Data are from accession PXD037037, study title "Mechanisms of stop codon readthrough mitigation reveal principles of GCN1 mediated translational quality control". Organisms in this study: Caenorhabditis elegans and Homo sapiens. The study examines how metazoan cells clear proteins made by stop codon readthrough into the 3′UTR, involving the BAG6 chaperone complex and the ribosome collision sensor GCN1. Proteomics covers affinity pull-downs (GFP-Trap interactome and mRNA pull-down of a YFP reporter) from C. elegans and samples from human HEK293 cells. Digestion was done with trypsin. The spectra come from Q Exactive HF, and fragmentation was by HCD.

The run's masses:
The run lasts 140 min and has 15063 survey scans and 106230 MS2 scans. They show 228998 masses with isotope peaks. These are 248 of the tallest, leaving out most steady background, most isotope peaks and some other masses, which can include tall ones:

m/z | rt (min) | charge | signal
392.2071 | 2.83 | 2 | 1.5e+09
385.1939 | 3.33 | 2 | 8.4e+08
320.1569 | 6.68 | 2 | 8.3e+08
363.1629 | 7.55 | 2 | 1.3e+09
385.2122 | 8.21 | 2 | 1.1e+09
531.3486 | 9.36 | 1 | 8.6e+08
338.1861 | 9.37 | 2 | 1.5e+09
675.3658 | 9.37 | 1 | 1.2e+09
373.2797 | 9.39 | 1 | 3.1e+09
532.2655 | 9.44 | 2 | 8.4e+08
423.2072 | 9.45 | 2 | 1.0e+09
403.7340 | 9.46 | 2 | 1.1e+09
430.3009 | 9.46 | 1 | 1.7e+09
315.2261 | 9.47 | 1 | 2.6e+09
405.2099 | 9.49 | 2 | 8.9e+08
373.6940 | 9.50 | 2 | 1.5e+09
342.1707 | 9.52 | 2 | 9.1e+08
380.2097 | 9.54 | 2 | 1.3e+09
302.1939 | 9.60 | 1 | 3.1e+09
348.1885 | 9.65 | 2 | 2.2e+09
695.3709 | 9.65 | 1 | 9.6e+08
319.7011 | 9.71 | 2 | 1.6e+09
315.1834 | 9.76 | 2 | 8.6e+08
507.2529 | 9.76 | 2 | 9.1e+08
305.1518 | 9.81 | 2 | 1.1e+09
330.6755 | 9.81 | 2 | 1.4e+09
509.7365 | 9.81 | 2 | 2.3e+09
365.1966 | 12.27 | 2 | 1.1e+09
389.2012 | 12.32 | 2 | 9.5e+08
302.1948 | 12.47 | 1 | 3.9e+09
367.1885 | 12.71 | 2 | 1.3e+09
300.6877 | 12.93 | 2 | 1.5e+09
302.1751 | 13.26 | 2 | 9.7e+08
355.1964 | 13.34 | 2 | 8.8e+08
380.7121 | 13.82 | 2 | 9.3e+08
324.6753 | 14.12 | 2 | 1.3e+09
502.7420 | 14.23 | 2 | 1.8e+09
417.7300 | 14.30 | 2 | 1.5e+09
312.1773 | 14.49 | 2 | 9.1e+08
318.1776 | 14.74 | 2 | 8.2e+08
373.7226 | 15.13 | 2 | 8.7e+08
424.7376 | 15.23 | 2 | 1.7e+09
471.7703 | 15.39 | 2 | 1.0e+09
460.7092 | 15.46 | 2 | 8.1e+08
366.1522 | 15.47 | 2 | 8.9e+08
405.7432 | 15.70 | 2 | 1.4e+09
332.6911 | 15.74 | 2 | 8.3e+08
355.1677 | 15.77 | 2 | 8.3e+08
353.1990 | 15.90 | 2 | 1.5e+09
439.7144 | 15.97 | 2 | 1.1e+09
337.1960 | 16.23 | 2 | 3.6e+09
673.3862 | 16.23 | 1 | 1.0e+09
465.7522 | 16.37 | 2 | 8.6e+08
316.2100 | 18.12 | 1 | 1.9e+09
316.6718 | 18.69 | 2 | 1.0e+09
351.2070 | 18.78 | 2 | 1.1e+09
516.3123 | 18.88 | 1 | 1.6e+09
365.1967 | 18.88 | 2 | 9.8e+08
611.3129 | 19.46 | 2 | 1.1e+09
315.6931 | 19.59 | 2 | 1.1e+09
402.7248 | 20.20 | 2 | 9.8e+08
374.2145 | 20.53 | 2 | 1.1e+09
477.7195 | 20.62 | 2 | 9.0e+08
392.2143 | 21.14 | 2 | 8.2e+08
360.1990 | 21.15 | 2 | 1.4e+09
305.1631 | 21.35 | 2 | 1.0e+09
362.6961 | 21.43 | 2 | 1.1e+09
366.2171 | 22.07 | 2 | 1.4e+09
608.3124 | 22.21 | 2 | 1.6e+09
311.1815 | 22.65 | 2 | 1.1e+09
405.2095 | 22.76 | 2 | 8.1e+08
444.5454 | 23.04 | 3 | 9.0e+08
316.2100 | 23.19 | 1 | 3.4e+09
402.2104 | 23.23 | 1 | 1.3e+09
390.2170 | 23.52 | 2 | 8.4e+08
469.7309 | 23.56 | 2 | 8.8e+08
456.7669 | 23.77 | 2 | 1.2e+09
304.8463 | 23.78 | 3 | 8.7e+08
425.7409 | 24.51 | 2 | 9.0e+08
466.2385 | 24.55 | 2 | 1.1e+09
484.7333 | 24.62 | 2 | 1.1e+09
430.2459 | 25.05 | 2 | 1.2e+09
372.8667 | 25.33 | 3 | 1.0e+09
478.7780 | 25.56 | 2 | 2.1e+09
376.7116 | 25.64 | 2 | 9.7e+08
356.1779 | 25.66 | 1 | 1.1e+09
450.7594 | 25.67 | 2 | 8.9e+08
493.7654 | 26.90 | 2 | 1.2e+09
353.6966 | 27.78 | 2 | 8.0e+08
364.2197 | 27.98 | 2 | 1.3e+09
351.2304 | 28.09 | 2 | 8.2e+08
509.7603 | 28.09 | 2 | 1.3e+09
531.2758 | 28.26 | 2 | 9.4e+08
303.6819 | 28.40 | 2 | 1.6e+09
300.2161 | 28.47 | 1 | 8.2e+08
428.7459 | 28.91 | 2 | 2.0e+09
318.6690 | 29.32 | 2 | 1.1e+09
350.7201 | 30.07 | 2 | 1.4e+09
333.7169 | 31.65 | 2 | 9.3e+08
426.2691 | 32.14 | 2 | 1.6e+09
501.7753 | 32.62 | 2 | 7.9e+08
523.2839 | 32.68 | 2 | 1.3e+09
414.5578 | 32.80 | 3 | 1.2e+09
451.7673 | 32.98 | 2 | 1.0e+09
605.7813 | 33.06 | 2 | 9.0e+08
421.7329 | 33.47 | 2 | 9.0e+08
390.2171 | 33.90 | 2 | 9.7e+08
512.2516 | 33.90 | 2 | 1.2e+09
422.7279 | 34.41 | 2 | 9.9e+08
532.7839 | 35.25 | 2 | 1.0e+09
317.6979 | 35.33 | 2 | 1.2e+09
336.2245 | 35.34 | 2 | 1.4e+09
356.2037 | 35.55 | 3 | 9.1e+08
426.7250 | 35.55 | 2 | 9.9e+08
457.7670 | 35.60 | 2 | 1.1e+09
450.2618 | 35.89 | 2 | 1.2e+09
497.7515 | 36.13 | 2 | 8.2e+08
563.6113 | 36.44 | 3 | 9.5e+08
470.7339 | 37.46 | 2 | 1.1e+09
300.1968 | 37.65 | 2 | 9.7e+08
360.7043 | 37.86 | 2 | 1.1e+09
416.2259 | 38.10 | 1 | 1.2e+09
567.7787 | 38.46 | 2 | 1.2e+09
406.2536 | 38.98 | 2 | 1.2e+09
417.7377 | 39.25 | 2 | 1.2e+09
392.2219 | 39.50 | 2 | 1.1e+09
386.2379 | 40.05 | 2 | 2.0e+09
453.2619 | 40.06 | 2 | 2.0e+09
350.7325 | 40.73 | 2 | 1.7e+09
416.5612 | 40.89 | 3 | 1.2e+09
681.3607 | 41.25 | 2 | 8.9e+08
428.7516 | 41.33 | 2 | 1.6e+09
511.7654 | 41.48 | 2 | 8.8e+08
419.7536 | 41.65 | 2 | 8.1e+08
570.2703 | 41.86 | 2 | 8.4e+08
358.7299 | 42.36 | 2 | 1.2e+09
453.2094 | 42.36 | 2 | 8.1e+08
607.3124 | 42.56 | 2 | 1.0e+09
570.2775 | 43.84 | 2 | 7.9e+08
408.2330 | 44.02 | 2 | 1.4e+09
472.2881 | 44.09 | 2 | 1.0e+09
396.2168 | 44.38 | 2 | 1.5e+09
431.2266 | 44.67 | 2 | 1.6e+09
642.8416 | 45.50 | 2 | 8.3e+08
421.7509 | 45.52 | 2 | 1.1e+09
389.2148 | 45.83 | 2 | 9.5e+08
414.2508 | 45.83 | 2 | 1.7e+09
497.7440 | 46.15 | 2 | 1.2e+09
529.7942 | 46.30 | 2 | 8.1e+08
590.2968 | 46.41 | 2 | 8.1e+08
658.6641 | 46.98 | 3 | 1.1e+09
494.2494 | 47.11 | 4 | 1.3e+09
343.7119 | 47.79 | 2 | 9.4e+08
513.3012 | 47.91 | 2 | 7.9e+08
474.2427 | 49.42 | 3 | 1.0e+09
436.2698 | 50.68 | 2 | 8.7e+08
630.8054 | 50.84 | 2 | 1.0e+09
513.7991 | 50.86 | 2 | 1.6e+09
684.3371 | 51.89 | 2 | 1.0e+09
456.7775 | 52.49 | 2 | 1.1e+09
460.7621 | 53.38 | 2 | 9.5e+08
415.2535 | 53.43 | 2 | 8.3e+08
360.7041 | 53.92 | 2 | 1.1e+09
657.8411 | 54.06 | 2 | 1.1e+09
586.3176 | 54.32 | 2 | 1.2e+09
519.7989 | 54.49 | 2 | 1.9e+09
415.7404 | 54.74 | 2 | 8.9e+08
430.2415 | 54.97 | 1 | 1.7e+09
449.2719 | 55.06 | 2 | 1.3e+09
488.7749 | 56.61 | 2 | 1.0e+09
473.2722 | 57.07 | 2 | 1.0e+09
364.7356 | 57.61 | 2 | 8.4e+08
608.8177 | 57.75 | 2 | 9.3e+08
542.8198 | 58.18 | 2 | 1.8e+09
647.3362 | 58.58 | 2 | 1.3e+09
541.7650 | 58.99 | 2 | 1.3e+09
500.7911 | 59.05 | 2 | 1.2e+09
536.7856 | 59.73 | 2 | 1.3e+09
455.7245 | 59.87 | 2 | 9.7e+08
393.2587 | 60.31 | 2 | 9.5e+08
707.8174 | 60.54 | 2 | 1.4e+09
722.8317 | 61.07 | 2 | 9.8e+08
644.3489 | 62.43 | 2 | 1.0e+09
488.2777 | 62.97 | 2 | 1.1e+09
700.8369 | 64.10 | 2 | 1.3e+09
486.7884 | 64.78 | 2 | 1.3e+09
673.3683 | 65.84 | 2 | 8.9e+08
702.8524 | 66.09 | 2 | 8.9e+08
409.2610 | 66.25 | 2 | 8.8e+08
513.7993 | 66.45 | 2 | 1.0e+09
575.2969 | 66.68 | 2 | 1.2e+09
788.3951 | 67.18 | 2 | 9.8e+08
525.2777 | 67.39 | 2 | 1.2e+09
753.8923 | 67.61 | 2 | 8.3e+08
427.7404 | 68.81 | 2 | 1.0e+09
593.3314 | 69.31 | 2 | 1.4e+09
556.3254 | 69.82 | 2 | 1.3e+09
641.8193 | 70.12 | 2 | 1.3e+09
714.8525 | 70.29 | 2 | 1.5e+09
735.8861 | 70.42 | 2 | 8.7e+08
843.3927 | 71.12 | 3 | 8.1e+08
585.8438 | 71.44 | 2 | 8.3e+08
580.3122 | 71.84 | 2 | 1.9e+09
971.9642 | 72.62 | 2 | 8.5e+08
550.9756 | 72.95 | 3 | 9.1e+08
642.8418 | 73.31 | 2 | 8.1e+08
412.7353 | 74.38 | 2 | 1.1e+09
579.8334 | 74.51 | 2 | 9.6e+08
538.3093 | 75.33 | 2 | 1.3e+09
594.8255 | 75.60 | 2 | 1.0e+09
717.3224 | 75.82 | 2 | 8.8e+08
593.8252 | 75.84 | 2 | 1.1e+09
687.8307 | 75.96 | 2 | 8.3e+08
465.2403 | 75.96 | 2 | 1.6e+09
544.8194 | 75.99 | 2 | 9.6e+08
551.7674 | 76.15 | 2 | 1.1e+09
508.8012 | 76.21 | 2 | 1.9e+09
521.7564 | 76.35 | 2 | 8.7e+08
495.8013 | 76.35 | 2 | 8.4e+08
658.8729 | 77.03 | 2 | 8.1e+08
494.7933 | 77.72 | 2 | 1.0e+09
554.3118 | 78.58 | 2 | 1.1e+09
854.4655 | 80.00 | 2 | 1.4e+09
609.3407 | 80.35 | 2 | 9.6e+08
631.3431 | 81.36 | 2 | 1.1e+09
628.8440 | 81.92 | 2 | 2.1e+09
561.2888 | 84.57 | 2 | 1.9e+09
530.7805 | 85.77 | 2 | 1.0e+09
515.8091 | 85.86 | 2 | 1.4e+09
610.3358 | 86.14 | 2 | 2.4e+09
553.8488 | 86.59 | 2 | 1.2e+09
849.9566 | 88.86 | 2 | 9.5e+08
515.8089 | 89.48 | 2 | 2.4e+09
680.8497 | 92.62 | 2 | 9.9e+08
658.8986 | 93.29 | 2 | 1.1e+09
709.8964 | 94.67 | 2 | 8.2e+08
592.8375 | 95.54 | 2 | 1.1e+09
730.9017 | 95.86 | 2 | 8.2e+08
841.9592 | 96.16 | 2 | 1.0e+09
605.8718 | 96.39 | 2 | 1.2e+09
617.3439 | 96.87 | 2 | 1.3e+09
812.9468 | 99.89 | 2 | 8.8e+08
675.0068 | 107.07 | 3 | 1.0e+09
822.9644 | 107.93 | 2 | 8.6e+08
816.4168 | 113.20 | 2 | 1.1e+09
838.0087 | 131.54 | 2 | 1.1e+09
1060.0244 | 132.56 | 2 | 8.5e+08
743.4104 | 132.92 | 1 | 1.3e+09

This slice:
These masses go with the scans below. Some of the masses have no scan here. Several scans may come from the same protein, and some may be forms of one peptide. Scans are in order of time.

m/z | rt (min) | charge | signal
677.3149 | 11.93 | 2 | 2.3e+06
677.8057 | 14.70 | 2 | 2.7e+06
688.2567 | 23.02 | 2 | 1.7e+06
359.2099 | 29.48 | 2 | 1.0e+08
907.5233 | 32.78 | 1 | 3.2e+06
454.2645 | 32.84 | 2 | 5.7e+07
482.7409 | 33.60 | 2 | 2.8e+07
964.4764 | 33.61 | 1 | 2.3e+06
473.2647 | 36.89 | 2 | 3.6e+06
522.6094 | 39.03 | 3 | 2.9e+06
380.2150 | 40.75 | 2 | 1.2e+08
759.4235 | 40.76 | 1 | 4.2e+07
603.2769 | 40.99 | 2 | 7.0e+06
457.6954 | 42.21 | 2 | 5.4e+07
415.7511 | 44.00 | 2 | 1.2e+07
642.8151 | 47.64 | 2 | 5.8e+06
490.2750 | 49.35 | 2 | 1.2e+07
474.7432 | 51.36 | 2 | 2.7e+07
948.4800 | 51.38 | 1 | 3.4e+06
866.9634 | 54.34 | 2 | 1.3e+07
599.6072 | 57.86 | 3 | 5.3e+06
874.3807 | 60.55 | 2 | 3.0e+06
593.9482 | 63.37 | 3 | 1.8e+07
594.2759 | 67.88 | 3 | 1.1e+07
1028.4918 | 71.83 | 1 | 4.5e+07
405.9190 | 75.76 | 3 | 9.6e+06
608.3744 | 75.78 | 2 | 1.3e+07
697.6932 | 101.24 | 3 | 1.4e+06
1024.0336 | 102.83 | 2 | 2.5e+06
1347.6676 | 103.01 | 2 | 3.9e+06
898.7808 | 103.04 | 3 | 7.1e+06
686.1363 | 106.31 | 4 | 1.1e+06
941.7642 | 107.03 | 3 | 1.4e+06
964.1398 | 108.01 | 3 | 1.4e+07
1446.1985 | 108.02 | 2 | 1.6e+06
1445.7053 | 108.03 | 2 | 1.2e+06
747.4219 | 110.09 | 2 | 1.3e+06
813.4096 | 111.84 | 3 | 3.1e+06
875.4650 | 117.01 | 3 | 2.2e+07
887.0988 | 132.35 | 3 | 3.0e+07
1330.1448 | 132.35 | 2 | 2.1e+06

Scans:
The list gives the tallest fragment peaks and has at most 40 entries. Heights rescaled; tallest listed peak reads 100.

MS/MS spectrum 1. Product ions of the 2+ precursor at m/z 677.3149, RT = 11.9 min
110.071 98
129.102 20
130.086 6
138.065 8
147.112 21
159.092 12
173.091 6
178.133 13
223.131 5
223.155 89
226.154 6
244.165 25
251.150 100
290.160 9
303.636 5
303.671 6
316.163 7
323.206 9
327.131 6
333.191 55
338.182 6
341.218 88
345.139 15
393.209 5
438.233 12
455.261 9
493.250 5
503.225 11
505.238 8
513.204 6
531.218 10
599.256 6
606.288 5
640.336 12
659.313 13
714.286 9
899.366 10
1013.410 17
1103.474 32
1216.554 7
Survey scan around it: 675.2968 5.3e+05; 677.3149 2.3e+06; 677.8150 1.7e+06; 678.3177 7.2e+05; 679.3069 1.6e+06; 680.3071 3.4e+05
Interpretation: HLSTC(cam)DGQNPPK
How sure: very strong
Protein: NF-kappa-B-repressing factor (NKRF, O15226, Homo sapiens)
Assigned peaks: 251.15: b2; 110.07: imm(H); 223.16: a2; 341.22: y3; 1103.47: y10; 244.17: y2; 147.11: y1; 129.10: y1-H2O; 1013.41: b9; 640.34: y6; 438.23: y4-NH3; 899.37: b8; 714.29: b6; 323.21: y3-H2O; 455.26: y4; 1216.55: y11; 226.15: y2-H2O; 599.26: b5; 130.09: y1-NH3; 338.18: b3

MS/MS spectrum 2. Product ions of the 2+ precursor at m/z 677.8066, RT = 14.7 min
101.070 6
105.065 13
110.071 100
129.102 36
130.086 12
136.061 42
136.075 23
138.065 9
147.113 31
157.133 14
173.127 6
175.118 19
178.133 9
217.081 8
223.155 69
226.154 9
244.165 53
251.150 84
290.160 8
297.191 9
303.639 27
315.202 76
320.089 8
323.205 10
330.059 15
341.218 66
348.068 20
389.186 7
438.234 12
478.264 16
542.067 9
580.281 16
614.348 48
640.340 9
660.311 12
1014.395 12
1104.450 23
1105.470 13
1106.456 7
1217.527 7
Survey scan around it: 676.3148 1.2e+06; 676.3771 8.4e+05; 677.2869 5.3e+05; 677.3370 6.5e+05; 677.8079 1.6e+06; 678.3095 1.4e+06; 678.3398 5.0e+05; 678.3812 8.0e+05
Interpretation: HLSTC(cam)DGQ(deam)NPPK
How sure: very weak
Alternative assignments: HLSTC(cam)DGQN(deam)PPK - very weak
The fragments leave the site open.
Protein: NF-kappa-B-repressing factor (NKRF, O15226, Homo sapiens), if the peptide is right
Assigned peaks under the best match: 110.07: imm(H); 251.15: b2; 223.16: a2; 341.22: y3; 244.17: y2; 129.10: y1-H2O; 147.11: y1; 1104.45: y10; 130.09: y1-NH3; 438.23: y4-NH3; 1014.40: b9; 323.21: y3-H2O; 226.15: y2-H2O; 1217.53: y11

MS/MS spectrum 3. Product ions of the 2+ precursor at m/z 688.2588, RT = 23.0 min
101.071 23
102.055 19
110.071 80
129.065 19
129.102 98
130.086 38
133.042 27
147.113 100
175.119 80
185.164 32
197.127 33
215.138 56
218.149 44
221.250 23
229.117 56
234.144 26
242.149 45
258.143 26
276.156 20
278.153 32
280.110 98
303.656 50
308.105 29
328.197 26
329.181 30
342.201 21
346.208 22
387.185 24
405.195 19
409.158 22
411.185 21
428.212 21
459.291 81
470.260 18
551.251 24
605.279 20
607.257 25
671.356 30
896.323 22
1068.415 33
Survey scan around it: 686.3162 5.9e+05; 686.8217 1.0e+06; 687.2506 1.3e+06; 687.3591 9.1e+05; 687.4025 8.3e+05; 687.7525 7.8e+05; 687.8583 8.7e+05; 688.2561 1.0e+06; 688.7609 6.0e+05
Interpretation: C(cam)FTAC(cam)ESEEDK
How sure: strong
Protein: Leukocyte receptor cluster member 8 (LENG8, Q96PV6, Homo sapiens)
Assigned peaks: 147.11: y1; 280.11: a2; 129.10: y1-H2O; 130.09: y1-NH3; 1068.42: y9; 308.11: b2; 133.04: a1; 607.26: y5; 409.16: b3; 896.32: y7; 102.06: imm(E)

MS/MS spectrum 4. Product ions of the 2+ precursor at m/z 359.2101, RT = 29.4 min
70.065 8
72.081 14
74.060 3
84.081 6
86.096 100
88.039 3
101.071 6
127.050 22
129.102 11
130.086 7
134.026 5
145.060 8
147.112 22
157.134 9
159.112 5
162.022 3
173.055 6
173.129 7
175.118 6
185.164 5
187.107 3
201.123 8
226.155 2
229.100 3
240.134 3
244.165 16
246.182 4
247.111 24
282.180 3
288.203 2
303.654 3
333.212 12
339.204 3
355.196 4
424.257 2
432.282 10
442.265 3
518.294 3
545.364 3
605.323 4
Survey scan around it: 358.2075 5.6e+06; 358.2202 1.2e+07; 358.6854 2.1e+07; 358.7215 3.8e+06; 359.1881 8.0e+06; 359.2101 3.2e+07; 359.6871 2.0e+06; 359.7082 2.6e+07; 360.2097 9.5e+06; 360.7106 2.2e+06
Interpretation: GDLVSVK
How sure: very strong
Protein: Large ribosomal subunit protein bL9m (MRPL9, Q9BYD2, Homo sapiens)
Assigned peaks: 86.10: imm(L/I); 147.11: y1; 72.08: imm(V); 333.21: y3; 129.10: y1-H2O; 432.28: y4; 145.06: a2; 130.09: y1-NH3; 173.06: b2; 84.08: imm(K-NH3); 159.11: int. VS-CO; 246.18: y2; 88.04: imm(D); 187.11: int. VS; 545.36: y5

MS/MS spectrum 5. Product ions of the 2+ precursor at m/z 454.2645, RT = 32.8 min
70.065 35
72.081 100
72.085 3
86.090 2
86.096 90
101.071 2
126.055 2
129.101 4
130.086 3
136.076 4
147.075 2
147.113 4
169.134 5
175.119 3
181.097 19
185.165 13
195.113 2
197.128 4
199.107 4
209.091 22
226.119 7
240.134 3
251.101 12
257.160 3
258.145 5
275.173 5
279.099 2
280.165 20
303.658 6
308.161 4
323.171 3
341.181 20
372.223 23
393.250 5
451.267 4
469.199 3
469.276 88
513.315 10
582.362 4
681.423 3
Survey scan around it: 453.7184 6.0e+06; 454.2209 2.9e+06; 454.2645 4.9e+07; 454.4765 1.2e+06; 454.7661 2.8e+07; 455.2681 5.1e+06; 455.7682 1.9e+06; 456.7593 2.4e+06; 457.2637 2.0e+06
Interpretation: EPVLPPQK
How sure: very strong
Protein: NADH dehydrogenase [ubiquinone] 1 beta subcomplex subunit 6 (NDUFB6, O95139, Homo sapiens)
Assigned peaks: 72.08: imm(V); 86.10: imm(L/I); 469.28: y4; 70.07: imm(P); 372.22: y3; 209.09: b2-H2O; 226.12: int. PQ; 169.13: int. PV-CO; 258.15: y2-NH3; 275.17: y2; 147.11: y1; 582.36: y5; 129.10: y1-H2O; 197.13: int. PV; 451.27: y4-H2O; 199.11: a2; 308.16: b3-H2O; 130.09: y1-NH3; 681.42: y6; 257.16: y2-H2O; 323.17: int. PPQ; 101.07: imm(Q); 195.11: int. PP

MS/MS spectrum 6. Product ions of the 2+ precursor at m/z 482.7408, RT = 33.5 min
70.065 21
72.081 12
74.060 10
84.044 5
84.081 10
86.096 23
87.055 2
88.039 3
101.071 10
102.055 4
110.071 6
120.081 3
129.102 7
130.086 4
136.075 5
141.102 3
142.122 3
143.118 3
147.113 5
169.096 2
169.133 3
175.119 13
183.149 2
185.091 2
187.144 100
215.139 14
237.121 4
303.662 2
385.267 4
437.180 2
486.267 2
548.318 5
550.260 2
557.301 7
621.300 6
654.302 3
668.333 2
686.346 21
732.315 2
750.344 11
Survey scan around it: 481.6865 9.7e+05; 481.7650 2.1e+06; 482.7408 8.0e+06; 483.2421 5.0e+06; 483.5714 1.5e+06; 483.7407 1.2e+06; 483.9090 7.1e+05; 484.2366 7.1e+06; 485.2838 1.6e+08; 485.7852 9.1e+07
Interpretation: TIEALM(ox)DR
How sure: very strong
Protein: Small ribosomal subunit protein bS6m (MRPS6, P82932, Homo sapiens)
Assigned peaks: 187.14: a2; 86.10: imm(L/I); 686.35: y6-CH4SO; 215.14: b2; 175.12: y1; 750.34: y6; 74.06: a1; 557.30: y5-CH4SO; 621.30: y5; 84.04: imm(E-H2O); 102.06: imm(E); 88.04: imm(D); 486.27: y4-CH4SO; 437.18: y3; 550.26: y4

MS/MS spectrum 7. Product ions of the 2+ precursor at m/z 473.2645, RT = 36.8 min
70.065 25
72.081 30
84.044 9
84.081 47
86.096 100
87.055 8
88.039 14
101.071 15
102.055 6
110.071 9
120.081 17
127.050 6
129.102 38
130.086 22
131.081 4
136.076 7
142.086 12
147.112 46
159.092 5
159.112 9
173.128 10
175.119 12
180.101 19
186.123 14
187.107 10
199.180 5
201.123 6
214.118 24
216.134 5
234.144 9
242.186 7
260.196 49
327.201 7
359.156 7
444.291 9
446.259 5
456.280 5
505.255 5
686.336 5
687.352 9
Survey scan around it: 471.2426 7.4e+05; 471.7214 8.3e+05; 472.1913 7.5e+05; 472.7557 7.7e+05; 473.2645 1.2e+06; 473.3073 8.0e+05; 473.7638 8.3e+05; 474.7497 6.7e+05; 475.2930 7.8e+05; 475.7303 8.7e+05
Interpretation: K(cm)GDIVDIK
How sure: weak
Protein: Large ribosomal subunit protein eL21 (RPL21, P46778, Homo sapiens), if the peptide is right
Assigned peaks: 86.10: imm(L/I); 260.20: y2; 84.08: imm(K-NH3); 147.11: y1; 129.10: y1-H2O; 72.08: imm(V); 130.09: y1-NH3; 88.04: imm(D); 159.11: a1; 359.16: b3; 242.19: y2-H2O; 216.13: a2; 456.28: y4-H2O; 686.34: b6

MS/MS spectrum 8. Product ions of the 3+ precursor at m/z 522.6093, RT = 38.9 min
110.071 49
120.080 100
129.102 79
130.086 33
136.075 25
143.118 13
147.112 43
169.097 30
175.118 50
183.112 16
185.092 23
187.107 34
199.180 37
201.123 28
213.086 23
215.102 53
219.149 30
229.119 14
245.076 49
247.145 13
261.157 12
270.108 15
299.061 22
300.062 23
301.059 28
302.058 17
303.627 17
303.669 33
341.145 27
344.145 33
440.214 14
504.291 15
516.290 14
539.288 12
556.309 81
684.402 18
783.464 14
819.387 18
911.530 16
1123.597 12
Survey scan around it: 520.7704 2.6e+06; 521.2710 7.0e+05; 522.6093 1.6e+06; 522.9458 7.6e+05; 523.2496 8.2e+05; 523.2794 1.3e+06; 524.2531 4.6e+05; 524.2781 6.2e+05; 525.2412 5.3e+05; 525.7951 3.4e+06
Interpretation: VDEVPDGAVKPPTNK
How sure: very strong
Protein: PC4 and SFRS1-interacting protein (PSIP1, O75475, Homo sapiens)
Assigned peaks: 556.31: y5; 129.10: y1-H2O; 215.10: b2; 147.11: y1; 187.11: a2; 344.15: b3; 130.09: y1-NH3; 341.15: int. PDGA; 684.40: y6; 911.53: y9; 270.11: int. PDG; 783.46: y7; 440.21: int. PDGAV; 261.16: y2; 1123.60: y11; 539.29: y5-NH3

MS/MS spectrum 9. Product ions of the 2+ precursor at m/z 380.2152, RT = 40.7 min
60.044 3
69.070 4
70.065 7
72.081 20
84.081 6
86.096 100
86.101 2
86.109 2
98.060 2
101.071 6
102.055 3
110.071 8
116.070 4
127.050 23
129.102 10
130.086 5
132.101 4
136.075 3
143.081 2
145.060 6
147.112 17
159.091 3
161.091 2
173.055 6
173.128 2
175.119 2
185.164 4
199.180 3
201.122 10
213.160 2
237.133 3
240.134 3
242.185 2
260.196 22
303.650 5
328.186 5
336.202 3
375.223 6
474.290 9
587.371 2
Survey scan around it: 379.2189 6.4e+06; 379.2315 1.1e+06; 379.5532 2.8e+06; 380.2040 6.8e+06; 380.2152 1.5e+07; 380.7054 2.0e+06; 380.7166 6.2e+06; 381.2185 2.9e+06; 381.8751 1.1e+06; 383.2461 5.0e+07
Interpretation: GDIVDIK
How sure: very strong
Protein: Large ribosomal subunit protein eL21 (RPL21, P46778, Homo sapiens) (or a close relative)
Assigned peaks: 86.10: imm(L/I); 260.20: y2; 72.08: imm(V); 147.11: y1; 129.10: y1-H2O; 474.29: y4; 173.06: b2; 84.08: imm(K-NH3); 145.06: a2; 375.22: y3; 130.09: y1-NH3; 328.19: int. DIV; 185.16: int. IV-CO; 242.19: y2-H2O; 587.37: y5; 213.16: int. IV

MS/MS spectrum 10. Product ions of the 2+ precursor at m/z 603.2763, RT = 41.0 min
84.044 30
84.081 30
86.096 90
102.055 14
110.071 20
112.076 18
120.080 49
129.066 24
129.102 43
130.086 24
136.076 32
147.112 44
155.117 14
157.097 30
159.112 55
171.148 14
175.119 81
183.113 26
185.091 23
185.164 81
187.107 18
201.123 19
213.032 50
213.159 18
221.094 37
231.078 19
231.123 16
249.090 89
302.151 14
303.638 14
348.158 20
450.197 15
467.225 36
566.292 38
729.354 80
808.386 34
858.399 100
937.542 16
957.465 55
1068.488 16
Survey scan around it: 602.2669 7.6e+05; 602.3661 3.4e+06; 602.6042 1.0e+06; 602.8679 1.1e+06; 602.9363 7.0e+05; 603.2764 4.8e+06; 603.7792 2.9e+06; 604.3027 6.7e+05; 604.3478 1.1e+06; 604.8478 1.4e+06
Interpretation: M(ox)TVEYVYER
How sure: very strong
Protein: NF-kappa-B-repressing factor (NKRF, O15226, Homo sapiens)
Assigned peaks: 858.40: y6; 249.09: b2; 175.12: y1; 729.35: y5; 957.47: y7; 566.29: y4; 221.09: a2; 467.23: y3; 136.08: imm(Y); 84.04: imm(E-H2O); 183.11: int. TV-H2O; 185.09: b2-CH4SO; 348.16: b3; 201.12: int. TV; 231.08: b2-H2O; 450.20: y3-NH3; 102.06: imm(E)

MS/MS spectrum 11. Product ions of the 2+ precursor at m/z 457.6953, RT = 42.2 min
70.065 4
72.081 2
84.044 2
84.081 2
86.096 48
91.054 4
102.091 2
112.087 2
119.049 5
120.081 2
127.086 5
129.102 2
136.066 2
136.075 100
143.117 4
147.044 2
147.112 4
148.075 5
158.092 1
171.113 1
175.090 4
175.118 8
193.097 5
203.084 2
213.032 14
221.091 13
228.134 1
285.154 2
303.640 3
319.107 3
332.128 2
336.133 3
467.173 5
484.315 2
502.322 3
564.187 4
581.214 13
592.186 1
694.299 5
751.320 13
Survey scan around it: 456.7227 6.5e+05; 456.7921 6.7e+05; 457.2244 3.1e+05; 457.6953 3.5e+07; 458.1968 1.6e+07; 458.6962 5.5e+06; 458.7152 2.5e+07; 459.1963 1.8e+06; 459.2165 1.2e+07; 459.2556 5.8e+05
Interpretation: no reliable match

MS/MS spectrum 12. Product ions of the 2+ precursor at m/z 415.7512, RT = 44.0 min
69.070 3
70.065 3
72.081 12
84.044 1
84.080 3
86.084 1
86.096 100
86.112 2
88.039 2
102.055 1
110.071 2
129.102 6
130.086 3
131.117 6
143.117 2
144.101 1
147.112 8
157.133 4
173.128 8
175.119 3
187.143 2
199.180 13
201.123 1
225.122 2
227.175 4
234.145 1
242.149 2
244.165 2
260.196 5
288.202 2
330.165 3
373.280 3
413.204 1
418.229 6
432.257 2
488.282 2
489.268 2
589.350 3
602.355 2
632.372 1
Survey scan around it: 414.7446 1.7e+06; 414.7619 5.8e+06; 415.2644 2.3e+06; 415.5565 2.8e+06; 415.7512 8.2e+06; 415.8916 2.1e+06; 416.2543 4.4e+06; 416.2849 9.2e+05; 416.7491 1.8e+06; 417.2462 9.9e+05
Interpretation: IQTDILK
How sure: weak
Protein: Protein GOLM2 (GOLM2, Q6P4E1, Homo sapiens) (or a close relative), if the peptide is right
Assigned peaks: 86.10: imm(L/I); 199.18: int. IL-CO; 147.11: y1; 129.10: y1-H2O; 260.20: y2; 227.18: int. IL; 130.09: y1-NH3; 330.17: int. TDI; 373.28: y3; 84.08: imm(K-NH3); 589.35: y5; 225.12: b2-NH3; 242.15: b2; 88.04: imm(D); 84.04: imm(Q-NH3)

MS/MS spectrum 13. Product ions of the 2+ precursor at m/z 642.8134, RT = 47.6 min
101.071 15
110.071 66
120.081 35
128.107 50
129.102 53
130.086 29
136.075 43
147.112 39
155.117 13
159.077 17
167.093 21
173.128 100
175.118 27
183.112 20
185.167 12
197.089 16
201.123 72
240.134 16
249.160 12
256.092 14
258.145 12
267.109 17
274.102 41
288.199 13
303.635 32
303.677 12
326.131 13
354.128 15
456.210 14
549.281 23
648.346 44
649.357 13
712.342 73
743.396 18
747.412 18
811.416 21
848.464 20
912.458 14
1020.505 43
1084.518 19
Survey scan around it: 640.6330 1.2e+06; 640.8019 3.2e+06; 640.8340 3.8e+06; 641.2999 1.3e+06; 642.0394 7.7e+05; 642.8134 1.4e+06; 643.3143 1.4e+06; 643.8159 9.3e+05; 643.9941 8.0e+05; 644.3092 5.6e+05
Interpretation: VTGDTVYNM(ox)LR
How sure: very strong
Protein: Spliceosome-associated protein CWC27 homolog (CWC27, Q6UX04, Homo sapiens)
Assigned peaks: 173.13: a2; 712.34: y5; 201.12: b2; 648.35: y5-CH4SO; 1020.51: y9-CH4SO; 136.08: imm(Y); 274.10: int. TGD; 175.12: y1; 549.28: y4; 811.42: y6; 183.11: b2-H2O; 848.46: y7-CH4SO; 1084.52: y9; 747.41: y6-CH4SO; 159.08: int. TG; 240.13: b3-H2O; 912.46: y7; 456.21: b5-H2O; 256.09: int. TGD-H2O; 288.20: y2; 258.15: b3

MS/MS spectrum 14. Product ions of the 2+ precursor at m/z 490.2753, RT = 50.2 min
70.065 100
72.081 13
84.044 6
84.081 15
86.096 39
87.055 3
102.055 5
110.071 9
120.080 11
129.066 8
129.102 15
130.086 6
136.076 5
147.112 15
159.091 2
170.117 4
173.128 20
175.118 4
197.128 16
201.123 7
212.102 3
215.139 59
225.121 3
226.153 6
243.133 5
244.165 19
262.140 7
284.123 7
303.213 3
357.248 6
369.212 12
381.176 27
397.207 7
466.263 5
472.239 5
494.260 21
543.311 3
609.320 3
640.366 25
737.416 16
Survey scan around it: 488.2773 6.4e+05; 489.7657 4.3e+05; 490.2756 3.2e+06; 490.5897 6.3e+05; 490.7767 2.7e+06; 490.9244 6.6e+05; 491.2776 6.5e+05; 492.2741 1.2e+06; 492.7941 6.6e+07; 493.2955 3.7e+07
Interpretation: EIPPADIPK
How sure: very strong
Protein: NF-kappa-B-repressing factor (NKRF, O15226, Homo sapiens)
Assigned peaks: 70.07: imm(P); 215.14: a2; 86.10: imm(L/I); 381.18: int. PPAD; 640.37: y6; 494.26: int. PPADI; 244.17: y2; 737.42: y7; 147.11: y1; 129.10: y1-H2O; 84.08: imm(K-NH3); 369.21: y7++; 284.12: int. PAD; 397.21: int. PADI; 130.09: y1-NH3; 357.25: y3; 226.15: y2-H2O; 84.04: imm(E-H2O); 102.06: a1; 243.13: b2; 225.12: b2-H2O; 543.31: y5

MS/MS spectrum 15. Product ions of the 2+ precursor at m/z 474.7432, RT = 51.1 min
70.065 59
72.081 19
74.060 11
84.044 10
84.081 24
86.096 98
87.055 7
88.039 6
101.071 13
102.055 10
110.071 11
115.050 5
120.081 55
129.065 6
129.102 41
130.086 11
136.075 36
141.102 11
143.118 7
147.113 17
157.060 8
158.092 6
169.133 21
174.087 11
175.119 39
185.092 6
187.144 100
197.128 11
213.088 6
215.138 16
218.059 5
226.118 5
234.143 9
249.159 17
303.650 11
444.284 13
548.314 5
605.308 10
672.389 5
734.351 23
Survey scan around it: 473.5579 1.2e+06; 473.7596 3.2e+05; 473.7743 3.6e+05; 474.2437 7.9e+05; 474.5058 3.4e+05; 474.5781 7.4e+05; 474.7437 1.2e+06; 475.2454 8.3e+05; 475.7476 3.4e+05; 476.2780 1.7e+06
Compared with scan 6, this peptide measures about 16.00 Da lighter. Recurring here: that scan's b2 and y1. Moved by the same mass: that scan's y5 to 605.31, y6 to 734.35.
Interpretation: TIEALMDR
How sure: strong
Protein: Small ribosomal subunit protein bS6m (MRPS6, P82932, Homo sapiens)
Assigned peaks: 187.14: a2; 86.10: imm(L/I); 175.12: y1; 734.35: y6; 215.14: b2; 197.13: b2-H2O; 74.06: a1; 84.04: imm(E-H2O); 605.31: y5; 102.06: imm(E); 88.04: imm(D); 158.09: y1-NH3

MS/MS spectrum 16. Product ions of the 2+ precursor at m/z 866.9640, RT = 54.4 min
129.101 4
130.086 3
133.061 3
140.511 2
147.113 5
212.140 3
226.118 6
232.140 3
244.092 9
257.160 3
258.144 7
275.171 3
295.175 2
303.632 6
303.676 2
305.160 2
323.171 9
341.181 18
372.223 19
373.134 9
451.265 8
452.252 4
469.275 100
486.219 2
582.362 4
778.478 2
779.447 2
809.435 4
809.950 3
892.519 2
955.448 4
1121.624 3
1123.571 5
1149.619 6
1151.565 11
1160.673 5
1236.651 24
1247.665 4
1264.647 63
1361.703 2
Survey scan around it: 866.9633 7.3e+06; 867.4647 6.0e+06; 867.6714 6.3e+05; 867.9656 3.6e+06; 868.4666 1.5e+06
Against scan 5, this peptide measures about 825.40 Da heavier. Recurring here: that scan's y1, y2, y3, y4 and y5.
Interpretation: DQELSPREPVLPPQK
How sure: very strong
Protein: NADH dehydrogenase [ubiquinone] 1 beta subcomplex subunit 6 (NDUFB6, O95139, Homo sapiens)
Assigned peaks: 469.28: y4; 1264.65: b11; 1236.65: a11; 372.22: y3; 1151.57: b10; 244.09: b2; 373.13: b3; 323.17: int. PPQ; 451.27: y4-H2O; 258.14: y2-NH3; 226.12: int. PQ; 1160.67: y10; 147.11: y1; 1123.57: a10; 582.36: y5; 955.45: b8; 452.25: y4-NH3; 129.10: y1-H2O; 257.16: y2-H2O; 130.09: y1-NH3; 275.17: y2; 778.48: y7; 1361.70: b12; 486.22: b4

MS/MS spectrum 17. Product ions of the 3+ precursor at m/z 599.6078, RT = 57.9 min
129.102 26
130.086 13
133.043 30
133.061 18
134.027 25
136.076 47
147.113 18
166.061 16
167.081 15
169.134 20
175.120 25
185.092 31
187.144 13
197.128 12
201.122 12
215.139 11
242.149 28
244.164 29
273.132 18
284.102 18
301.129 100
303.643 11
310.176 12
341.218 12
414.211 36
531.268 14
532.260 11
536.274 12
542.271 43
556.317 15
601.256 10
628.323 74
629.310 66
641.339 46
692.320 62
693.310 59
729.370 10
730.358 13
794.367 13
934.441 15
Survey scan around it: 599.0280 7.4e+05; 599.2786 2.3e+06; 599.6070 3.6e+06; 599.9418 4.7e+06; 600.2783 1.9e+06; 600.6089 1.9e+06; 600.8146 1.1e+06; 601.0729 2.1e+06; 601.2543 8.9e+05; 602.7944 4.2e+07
Interpretation: YHIQVC(cam)TTTPC(cam)M(ox)LR via the M+1 peak
How sure: very weak
Protein: NADH dehydrogenase [ubiquinone] flavoprotein 2, mitochondrial (NDUFV2, P19404, Homo sapiens), if the peptide is right
Assigned peaks: 301.13: b2; 628.32: y5-CH4SO; 692.32: y5; 136.08: imm(Y); 641.34: b5; 542.27: b4; 414.21: b3; 133.04: imm(C(cam)); 175.12: y1; 273.13: a2; 531.27: y4-CH4SO; 341.22: int. IQV; 729.37: y6-CH4SO

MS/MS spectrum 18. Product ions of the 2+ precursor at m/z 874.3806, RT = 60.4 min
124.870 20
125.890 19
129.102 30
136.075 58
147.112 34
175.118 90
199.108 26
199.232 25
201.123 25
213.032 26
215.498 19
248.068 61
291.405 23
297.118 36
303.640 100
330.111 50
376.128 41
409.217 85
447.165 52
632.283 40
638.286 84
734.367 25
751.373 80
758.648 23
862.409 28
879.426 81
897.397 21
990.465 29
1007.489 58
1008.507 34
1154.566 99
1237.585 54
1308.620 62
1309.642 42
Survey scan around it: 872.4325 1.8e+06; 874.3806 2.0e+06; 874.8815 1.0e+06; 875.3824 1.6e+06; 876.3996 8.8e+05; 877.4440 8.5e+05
Interpretation: SC(cam)QAM(ox)FQQINDSFR
How sure: very strong
Protein: Enhancer of mRNA-decapping protein 4 (EDC4, Q6P2E9, Homo sapiens)
Assigned peaks: 1154.57: y9; 175.12: y1; 409.22: y3; 638.29: y5; 879.43: y7; 751.37: y6; 248.07: b2; 1007.49: y8; 1237.59: y10-CH4SO; 447.17: b4; 376.13: b3; 990.47: y8-NH3; 862.41: y7-NH3

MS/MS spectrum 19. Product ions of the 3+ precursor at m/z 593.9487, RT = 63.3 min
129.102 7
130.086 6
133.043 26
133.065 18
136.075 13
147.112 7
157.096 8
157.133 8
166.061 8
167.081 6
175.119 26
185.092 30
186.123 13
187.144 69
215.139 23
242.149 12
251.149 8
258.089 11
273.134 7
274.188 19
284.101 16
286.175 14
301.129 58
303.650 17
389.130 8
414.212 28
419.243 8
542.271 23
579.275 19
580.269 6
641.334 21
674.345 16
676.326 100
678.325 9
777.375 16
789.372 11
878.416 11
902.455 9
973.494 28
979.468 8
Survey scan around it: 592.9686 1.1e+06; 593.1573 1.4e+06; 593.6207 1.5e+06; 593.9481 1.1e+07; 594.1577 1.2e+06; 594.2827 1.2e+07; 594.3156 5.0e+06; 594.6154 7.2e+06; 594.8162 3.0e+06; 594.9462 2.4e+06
Interpretation: YHIQVC(cam)TTTPC(cam)MLR
How sure: very strong
Protein: NADH dehydrogenase [ubiquinone] flavoprotein 2, mitochondrial (NDUFV2, P19404, Homo sapiens)
Assigned peaks: 676.33: y5; 301.13: b2; 414.21: b3; 175.12: y1; 133.04: imm(C(cam)); 542.27: b4; 641.33: b5; 579.28: y4; 777.38: y6; 136.08: imm(Y); 242.15: int. IQ; 258.09: int. PC(cam); 878.42: y7; 979.47: y8; 419.24: y3; 251.15: int. HI; 389.13: int. PC(cam)M; 273.13: a2

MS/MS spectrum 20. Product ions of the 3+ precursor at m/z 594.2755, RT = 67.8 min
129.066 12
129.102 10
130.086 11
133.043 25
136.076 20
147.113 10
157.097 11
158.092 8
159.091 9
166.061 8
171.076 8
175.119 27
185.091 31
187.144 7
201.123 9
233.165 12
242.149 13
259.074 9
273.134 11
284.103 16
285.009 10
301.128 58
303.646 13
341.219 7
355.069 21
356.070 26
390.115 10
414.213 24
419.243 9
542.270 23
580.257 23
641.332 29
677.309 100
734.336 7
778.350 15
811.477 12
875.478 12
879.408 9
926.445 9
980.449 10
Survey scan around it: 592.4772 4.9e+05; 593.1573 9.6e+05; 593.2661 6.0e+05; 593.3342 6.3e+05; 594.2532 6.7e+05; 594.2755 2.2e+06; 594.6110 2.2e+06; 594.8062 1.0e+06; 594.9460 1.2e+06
Interpretation: unassigned

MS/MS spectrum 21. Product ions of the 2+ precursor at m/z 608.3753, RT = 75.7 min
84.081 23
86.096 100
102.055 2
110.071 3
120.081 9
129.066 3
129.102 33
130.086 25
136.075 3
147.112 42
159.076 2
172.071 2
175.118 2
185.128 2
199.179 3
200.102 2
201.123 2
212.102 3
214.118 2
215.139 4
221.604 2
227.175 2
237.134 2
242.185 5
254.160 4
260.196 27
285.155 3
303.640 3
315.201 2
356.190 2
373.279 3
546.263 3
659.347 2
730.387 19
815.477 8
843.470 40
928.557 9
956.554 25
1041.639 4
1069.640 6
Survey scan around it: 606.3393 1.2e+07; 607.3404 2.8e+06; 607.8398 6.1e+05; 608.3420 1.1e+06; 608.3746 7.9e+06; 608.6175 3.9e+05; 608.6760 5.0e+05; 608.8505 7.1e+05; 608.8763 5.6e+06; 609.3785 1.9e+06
Interpretation: PRYELALILK
How sure: very strong
Protein: Small ribosomal subunit protein bS6m (MRPS6, P82932, Homo sapiens)
Assigned peaks: 86.10: imm(L/I); 147.11: y1; 843.47: b7; 129.10: y1-H2O; 260.20: y2; 956.55: b8; 130.09: y1-NH3; 84.08: imm(K-NH3); 730.39: b6; 928.56: a8; 815.48: a7; 1069.64: b9; 242.19: y2-H2O; 1041.64: a9; 254.16: b2; 373.28: y3; 136.08: imm(Y); 199.18: int. LI-CO; 546.26: b4; 659.35: b5; 227.18: int. LI; 102.06: imm(E); 185.13: int. LA; 237.13: b2-NH3

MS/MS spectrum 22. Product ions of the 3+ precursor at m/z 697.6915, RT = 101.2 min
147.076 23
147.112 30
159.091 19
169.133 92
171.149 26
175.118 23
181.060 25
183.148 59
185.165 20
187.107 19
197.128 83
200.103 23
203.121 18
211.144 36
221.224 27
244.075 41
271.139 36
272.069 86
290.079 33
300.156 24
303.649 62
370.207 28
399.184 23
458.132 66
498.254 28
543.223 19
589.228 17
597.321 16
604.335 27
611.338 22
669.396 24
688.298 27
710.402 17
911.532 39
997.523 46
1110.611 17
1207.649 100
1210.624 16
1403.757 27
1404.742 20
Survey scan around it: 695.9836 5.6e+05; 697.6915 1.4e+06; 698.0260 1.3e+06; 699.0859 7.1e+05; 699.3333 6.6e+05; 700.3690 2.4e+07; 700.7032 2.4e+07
Interpretation: EC(cam)EGIVPVPLAEK(cm)LYSTK
How sure: moderate
Protein: Small ribosomal subunit protein bS6m (MRPS6, P82932, Homo sapiens), if the peptide is right
Assigned peaks: 1207.65: y10; 272.07: b2-H2O; 458.13: b4-H2O; 997.52: y8; 290.08: b2; 147.11: y1; 498.25: y4; 688.30: b6; 1403.76: y12; 604.34: y10++; 300.16: int. EGI; 611.34: y5; 710.40: int. PLAEK(cm)L; 1110.61: y9; 589.23: b5; 597.32: int. PLAEK(cm)

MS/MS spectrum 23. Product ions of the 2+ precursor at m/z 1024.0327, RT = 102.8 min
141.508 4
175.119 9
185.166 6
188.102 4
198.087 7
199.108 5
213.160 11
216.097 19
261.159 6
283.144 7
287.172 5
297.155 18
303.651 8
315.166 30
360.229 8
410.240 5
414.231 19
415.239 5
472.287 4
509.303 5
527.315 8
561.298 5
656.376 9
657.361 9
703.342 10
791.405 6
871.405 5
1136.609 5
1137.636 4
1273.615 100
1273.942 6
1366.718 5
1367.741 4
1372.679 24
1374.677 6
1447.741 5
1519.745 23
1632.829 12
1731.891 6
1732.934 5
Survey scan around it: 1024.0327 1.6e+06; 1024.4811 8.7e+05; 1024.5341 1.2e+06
Interpretation: VSQVIMEKSTMLYNKFK via the M+1 peak
How sure: weak
Protein: PC4 and SFRS1-interacting protein (PSIP1, O75475, Homo sapiens), if the peptide is right
Assigned peaks: 315.17: b3; 1519.75: y12; 414.23: b4; 297.16: b3-H2O; 1632.83: y13; 527.32: b5; 1731.89: y14; 287.17: a3; 509.30: b5-H2O

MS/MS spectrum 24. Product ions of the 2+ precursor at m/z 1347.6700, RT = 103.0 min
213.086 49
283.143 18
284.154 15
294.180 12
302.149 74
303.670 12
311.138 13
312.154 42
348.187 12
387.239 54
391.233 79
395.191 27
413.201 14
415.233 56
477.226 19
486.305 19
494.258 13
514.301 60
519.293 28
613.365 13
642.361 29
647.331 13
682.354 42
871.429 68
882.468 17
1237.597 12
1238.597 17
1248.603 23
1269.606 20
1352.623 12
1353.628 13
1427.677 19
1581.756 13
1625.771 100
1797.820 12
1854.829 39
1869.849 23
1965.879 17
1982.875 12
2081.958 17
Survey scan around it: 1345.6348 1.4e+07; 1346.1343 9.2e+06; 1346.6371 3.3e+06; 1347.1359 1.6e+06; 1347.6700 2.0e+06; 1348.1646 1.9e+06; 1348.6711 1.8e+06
Interpretation: VVPGFIVQGGDPTGTGSGGESIYGAPFK
How sure: strong
Protein: Spliceosome-associated protein CWC27 homolog (CWC27, Q6UX04, Homo sapiens)
Assigned peaks: 1625.77: y17; 391.23: y3; 302.15: int. PGF; 514.30: int. PGFIV; 415.23: int. PGFI; 213.09: int. DP; 682.35: y6; 1854.83: y20; 642.36: int. PGFIVQ; 519.29: y5; 1248.60: y26++; 1269.61: y13; 1427.68: y15; 2081.96: y22; 1965.88: y21-NH3; 882.47: y8; 1353.63: y14-NH3; 613.37: b6; 294.18: y2; 1982.88: y21; 1797.82: y19

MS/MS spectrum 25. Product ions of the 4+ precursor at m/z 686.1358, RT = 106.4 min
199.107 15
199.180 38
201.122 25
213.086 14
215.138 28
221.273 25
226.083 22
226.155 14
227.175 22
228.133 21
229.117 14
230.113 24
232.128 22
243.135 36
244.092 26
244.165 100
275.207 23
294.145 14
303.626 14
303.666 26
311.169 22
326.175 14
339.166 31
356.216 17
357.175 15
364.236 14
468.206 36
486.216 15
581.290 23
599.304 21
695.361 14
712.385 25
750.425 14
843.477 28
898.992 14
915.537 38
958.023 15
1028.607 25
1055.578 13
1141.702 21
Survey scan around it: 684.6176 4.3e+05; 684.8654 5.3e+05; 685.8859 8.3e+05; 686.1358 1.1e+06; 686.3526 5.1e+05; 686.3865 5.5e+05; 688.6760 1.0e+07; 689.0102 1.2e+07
Interpretation: ENLELILTQSVENVGVRGDLVSVKK via the M+2 peak
How sure: strong
Protein: Large ribosomal subunit protein bL9m (MRPL9, Q9BYD2, Homo sapiens)
Assigned peaks: 468.21: b4-H2O; 339.17: b3-H2O; 843.48: y16++; 244.09: b2; 712.39: b6; 275.21: y2; 581.29: b5-H2O; 226.08: b2-H2O; 599.30: b5; 356.22: int. LEL; 486.22: b4; 958.02: y18++; 357.18: b3; 898.99: y17-NH3++; 750.43: y14++; 695.36: b6-NH3

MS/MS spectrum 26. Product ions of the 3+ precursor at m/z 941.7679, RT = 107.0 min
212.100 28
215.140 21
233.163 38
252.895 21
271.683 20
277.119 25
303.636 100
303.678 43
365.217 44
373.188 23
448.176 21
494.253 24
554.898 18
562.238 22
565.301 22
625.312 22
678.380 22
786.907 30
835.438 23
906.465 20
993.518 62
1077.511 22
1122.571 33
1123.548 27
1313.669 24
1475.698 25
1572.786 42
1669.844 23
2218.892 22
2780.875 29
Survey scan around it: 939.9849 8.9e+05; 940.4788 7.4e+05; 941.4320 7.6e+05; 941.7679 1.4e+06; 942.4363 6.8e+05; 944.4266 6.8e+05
Interpretation: LTEM(ox)AASSQGNFEGNFESLDLAEFAK via the M+1 peak
How sure: strong
Protein: FUN14 domain-containing protein 2 (FUNDC2, Q9BWH2, Homo sapiens)
Assigned peaks: 993.52: y9; 365.22: y3; 1122.57: y10; 494.25: y4; 565.30: y5; 678.38: y6; 215.14: b2

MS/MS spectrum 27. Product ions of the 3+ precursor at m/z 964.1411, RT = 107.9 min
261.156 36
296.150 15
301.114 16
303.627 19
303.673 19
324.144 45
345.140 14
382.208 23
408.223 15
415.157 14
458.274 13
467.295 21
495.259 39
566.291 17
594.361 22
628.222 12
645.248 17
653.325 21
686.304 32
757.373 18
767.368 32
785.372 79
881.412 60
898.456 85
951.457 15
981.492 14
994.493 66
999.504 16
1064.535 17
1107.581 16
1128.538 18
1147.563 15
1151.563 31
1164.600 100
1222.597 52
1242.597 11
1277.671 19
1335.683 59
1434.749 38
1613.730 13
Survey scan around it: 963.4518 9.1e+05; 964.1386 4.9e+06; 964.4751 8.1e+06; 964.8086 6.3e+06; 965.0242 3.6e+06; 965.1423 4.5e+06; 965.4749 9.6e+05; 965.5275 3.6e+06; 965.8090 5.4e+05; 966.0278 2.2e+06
Interpretation: HWTNFVITENANDAIGILNNSASFNK
How sure: very strong
Protein: NF-kappa-B-repressing factor (NKRF, O15226, Homo sapiens)
Assigned peaks: 1164.60: y11; 898.46: b7; 785.37: b6; 994.49: y9; 881.41: y8; 324.14: b2; 495.26: y4; 261.16: y2; 767.37: y7; 686.30: b5; 653.33: y6; 1277.67: y12; 757.37: a6; 1128.54: b9; 566.29: y5; 999.50: b8; 1107.58: y10; 301.11: int. AND; 296.15: a2; 1147.56: y11-NH3; 408.22: y3; 345.14: int. TEN; 415.16: int. NAND; 981.49: b8-H2O; 1613.73: b14; 1242.60: b10
Apparently also in the isolation window: LPNGLVIASLENYSPVSR (2+), giving 382.21: b4; 458.27: y4; 594.36: b6; 951.46: y8; 1064.54: y9; 1151.56: y10; 1222.60: y11; 1335.68: y12; 1434.75: y13

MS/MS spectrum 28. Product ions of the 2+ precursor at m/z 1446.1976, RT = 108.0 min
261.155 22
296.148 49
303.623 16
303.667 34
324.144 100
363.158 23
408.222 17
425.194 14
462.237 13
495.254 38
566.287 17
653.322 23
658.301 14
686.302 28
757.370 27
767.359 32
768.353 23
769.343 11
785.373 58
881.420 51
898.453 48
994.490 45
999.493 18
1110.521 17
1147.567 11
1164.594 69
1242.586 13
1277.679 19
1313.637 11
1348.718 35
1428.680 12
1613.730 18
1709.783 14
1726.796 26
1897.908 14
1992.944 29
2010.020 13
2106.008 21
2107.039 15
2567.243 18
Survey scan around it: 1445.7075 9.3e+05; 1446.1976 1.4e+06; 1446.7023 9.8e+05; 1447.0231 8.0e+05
Interpretation: HWTNFVITENANDAIGILNNSASFNK via the M+1 peak
How sure: strong
Protein: NF-kappa-B-repressing factor (NKRF, O15226, Homo sapiens)
Assigned peaks: 324.14: b2; 1164.59: y11; 785.37: b6; 881.42: y8; 296.15: a2; 898.45: b7; 994.49: y9; 495.25: y4; 1348.72: y13; 767.36: y7; 1992.94: y19; 686.30: b5; 757.37: a6; 1726.80: b15; 653.32: y6; 768.35: b6-NH3; 261.16: y2; 2106.01: y20; 1277.68: y12; 1613.73: b14; 2567.24: y24; 999.49: b8; 408.22: y3; 1110.52: b9-H2O; 566.29: y5; 2107.04: b19-NH3; 1709.78: b15-NH3; 425.19: b3; 1242.59: b10; 2010.02: b18; 1313.64: b11; 1147.57: y11-NH3

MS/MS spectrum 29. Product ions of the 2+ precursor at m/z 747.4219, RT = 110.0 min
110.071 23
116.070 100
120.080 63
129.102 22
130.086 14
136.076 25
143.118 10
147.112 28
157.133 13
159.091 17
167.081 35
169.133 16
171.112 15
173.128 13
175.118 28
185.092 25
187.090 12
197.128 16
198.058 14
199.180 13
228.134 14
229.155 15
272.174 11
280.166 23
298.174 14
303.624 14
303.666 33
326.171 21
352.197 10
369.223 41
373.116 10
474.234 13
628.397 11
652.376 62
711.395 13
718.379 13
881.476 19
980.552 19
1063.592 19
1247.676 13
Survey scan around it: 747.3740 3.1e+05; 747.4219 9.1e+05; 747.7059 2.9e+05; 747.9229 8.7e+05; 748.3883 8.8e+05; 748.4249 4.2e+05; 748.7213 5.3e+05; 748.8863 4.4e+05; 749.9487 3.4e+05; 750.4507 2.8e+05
Interpretation: LSLM(ox)LHGLVTPSLP
How sure: strong
Protein: Enhancer of mRNA-decapping protein 4 (EDC4, Q6P2E9, Homo sapiens)
Assigned peaks: 116.07: y1; 110.07: imm(H); 881.48: b8; 980.55: b9; 1063.59: b10-H2O; 229.16: y2; 298.17: y3-H2O; 1247.68: b12-H2O; 173.13: a2; 711.40: b6

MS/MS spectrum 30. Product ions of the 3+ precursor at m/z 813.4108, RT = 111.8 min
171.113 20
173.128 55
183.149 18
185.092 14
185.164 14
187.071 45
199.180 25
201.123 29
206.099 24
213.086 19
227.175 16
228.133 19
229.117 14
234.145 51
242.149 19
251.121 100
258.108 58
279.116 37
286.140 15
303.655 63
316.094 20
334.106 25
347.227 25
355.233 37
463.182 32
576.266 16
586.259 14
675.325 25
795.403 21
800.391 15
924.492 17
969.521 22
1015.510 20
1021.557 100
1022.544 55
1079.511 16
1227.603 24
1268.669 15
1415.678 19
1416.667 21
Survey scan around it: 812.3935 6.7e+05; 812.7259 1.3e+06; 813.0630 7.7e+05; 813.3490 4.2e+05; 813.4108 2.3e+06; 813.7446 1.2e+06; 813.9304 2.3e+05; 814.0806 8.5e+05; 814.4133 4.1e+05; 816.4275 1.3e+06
Interpretation: ILQMAEGIDIGEM(ox)PSYDLVLSK
How sure: moderate
Alternative assignments: ILQM(ox)AEGIDIGEMPSYDLVLSK - very weak
The fragments leave the site open.
Protein: NF-kappa-B-repressing factor (NKRF, O15226, Homo sapiens)
Assigned peaks under the best match: 1021.56: y9; 258.11: int. AEG; 234.15: y2; 355.23: b3; 463.18: int. PSYD; 334.11: int. GEM(ox); 199.18: a2; 347.23: y3; 316.09: int. GEM(ox)-H2O; 576.27: int. PSYDL; 227.18: b2; 286.14: int. GID

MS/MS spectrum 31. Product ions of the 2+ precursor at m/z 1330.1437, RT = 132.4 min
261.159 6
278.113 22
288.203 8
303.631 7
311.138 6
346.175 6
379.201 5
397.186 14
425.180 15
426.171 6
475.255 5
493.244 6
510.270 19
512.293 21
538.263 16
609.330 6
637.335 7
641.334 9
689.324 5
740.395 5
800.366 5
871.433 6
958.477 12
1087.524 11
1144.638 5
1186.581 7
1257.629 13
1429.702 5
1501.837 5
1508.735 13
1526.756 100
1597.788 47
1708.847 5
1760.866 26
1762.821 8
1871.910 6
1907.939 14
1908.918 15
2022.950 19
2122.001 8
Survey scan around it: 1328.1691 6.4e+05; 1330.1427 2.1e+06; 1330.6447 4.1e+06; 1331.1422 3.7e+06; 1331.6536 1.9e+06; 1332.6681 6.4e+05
Interpretation: GGYFLVDFYAPTAAVESMVEHLSR
How sure: very strong
Protein: Small ribosomal subunit protein bS6m (MRPS6, P82932, Homo sapiens)
Assigned peaks: 1526.76: y14; 1597.79: y15; 1760.87: y16; 278.11: b3; 512.29: y4; 2022.95: y18; 510.27: a5; 538.26: b5; 425.18: b4; 1907.94: y17; 397.19: a4; 1257.63: y11; 1508.74: y14-H2O; 958.48: y8; 1087.52: y9; 641.33: y5; 2122.00: y19; 637.34: b6; 1186.58: y10; 871.43: y7; 311.14: int. YF; 261.16: int. FL; 740.40: y6; 475.26: int. FLVD; 1429.70: y13

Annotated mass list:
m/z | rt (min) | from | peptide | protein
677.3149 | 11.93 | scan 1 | HLSTC(cam)DGQNPPK | NKRF
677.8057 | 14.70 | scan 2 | HLSTC(cam)DGQ(deam)NPPK (only a guess) | NKRF, if the peptide is right
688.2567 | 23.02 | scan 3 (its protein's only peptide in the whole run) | C(cam)FTAC(cam)ESEEDK | LENG8 (rests on one peptide)
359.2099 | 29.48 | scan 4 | GDLVSVK | MRPL9
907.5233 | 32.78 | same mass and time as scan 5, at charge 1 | EPVLPPQK | NDUFB6
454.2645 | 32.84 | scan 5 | EPVLPPQK | NDUFB6
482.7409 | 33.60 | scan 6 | TIEALM(ox)DR | MRPS6
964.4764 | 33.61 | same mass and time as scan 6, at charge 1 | TIEALM(ox)DR | MRPS6
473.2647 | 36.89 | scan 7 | K(cm)GDIVDIK (only a guess) | RPL21, if the peptide is right
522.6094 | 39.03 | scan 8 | VDEVPDGAVKPPTNK | PSIP1
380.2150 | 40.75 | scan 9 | GDIVDIK | RPL21 (or a close relative)
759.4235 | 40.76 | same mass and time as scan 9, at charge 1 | GDIVDIK | RPL21 (or a close relative)
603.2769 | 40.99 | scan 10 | M(ox)TVEYVYER | NKRF
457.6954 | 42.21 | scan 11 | unlabelled | -
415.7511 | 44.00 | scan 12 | IQTDILK (uncertain) | GOLM2 (or a close relative), if the peptide is right
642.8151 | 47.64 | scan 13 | VTGDTVYNM(ox)LR | CWC27
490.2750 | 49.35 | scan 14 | EIPPADIPK | NKRF
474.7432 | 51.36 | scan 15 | TIEALMDR | MRPS6
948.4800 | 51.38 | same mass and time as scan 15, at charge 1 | TIEALMDR | MRPS6
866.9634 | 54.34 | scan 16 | DQELSPREPVLPPQK | NDUFB6
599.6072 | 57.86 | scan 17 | YHIQVC(cam)TTTPC(cam)M(ox)LR via the M+1 peak (only a guess) | NDUFV2, if the peptide is right
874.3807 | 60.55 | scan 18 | SC(cam)QAM(ox)FQQINDSFR | EDC4
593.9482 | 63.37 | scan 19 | YHIQVC(cam)TTTPC(cam)MLR | NDUFV2
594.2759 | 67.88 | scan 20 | unlabelled | -
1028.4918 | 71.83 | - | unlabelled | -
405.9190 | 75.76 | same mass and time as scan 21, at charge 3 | PRYELALILK | MRPS6
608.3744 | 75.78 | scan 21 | PRYELALILK | MRPS6
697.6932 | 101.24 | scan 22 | EC(cam)EGIVPVPLAEK(cm)LYSTK (uncertain) | MRPS6, if the peptide is right
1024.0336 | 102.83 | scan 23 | VSQVIMEKSTMLYNKFK via the M+1 peak (uncertain) | PSIP1, if the peptide is right
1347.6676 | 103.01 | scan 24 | VVPGFIVQGGDPTGTGSGGESIYGAPFK | CWC27
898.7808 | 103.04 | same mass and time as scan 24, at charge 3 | VVPGFIVQGGDPTGTGSGGESIYGAPFK | CWC27
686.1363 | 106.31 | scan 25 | ENLELILTQSVENVGVRGDLVSVKK via the M+2 peak | MRPL9
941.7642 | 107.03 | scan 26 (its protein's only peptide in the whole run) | LTEM(ox)AASSQGNFEGNFESLDLAEFAK via the M+1 peak | FUNDC2 (rests on one peptide)
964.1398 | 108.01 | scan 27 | HWTNFVITENANDAIGILNNSASFNK | NKRF
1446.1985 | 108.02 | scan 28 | HWTNFVITENANDAIGILNNSASFNK via the M+1 peak | NKRF
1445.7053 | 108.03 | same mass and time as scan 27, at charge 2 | HWTNFVITENANDAIGILNNSASFNK | NKRF
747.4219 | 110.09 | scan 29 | LSLM(ox)LHGLVTPSLP | EDC4
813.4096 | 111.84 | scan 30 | ILQMAEGIDIGEM(ox)PSYDLVLSK (site uncertain) | NKRF
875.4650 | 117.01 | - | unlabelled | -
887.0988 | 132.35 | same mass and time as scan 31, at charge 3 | GGYFLVDFYAPTAAVESMVEHLSR | MRPS6
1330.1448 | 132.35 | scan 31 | GGYFLVDFYAPTAAVESMVEHLSR | MRPS6

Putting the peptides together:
- Scans 1, 10, 14, 27, 28 and 30: 5 peptides of NF-kappa-B-repressing factor (NKRF, O15226, Homo sapiens). These scans cover residues 4-25, 33-44, 223-231, 336-361 and 464-472 of its 690 residues. Scan 2 may belong here too.
- Scans 4 and 25: 2 peptides of Large ribosomal subunit protein bL9m (MRPL9, Q9BYD2, Homo sapiens). These scans cover residues 92-116 of its 267 residues.
- Scans 5 and 16: 2 peptides of NADH dehydrogenase [ubiquinone] 1 beta subcomplex subunit 6 (NDUFB6, O95139, Homo sapiens). These scans cover residues 25-39 of its 128 residues.
- Scans 6, 15, 21 and 31: 3 peptides of Small ribosomal subunit protein bS6m (MRPS6, P82932, Homo sapiens). These scans cover residues 2-11, 25-32 and 61-84 of its 125 residues. Scan 22 may belong here too.
- Scans 13 and 24: 2 peptides of Spliceosome-associated protein CWC27 homolog (CWC27, Q6UX04, Homo sapiens). These scans cover residues 57-84 and 133-143 of its 472 residues.
- Scans 18 and 29: 2 peptides of Enhancer of mRNA-decapping protein 4 (EDC4, Q6P2E9, Homo sapiens). These scans cover residues 1129-1142 and 1388-1401 of its 1401 residues.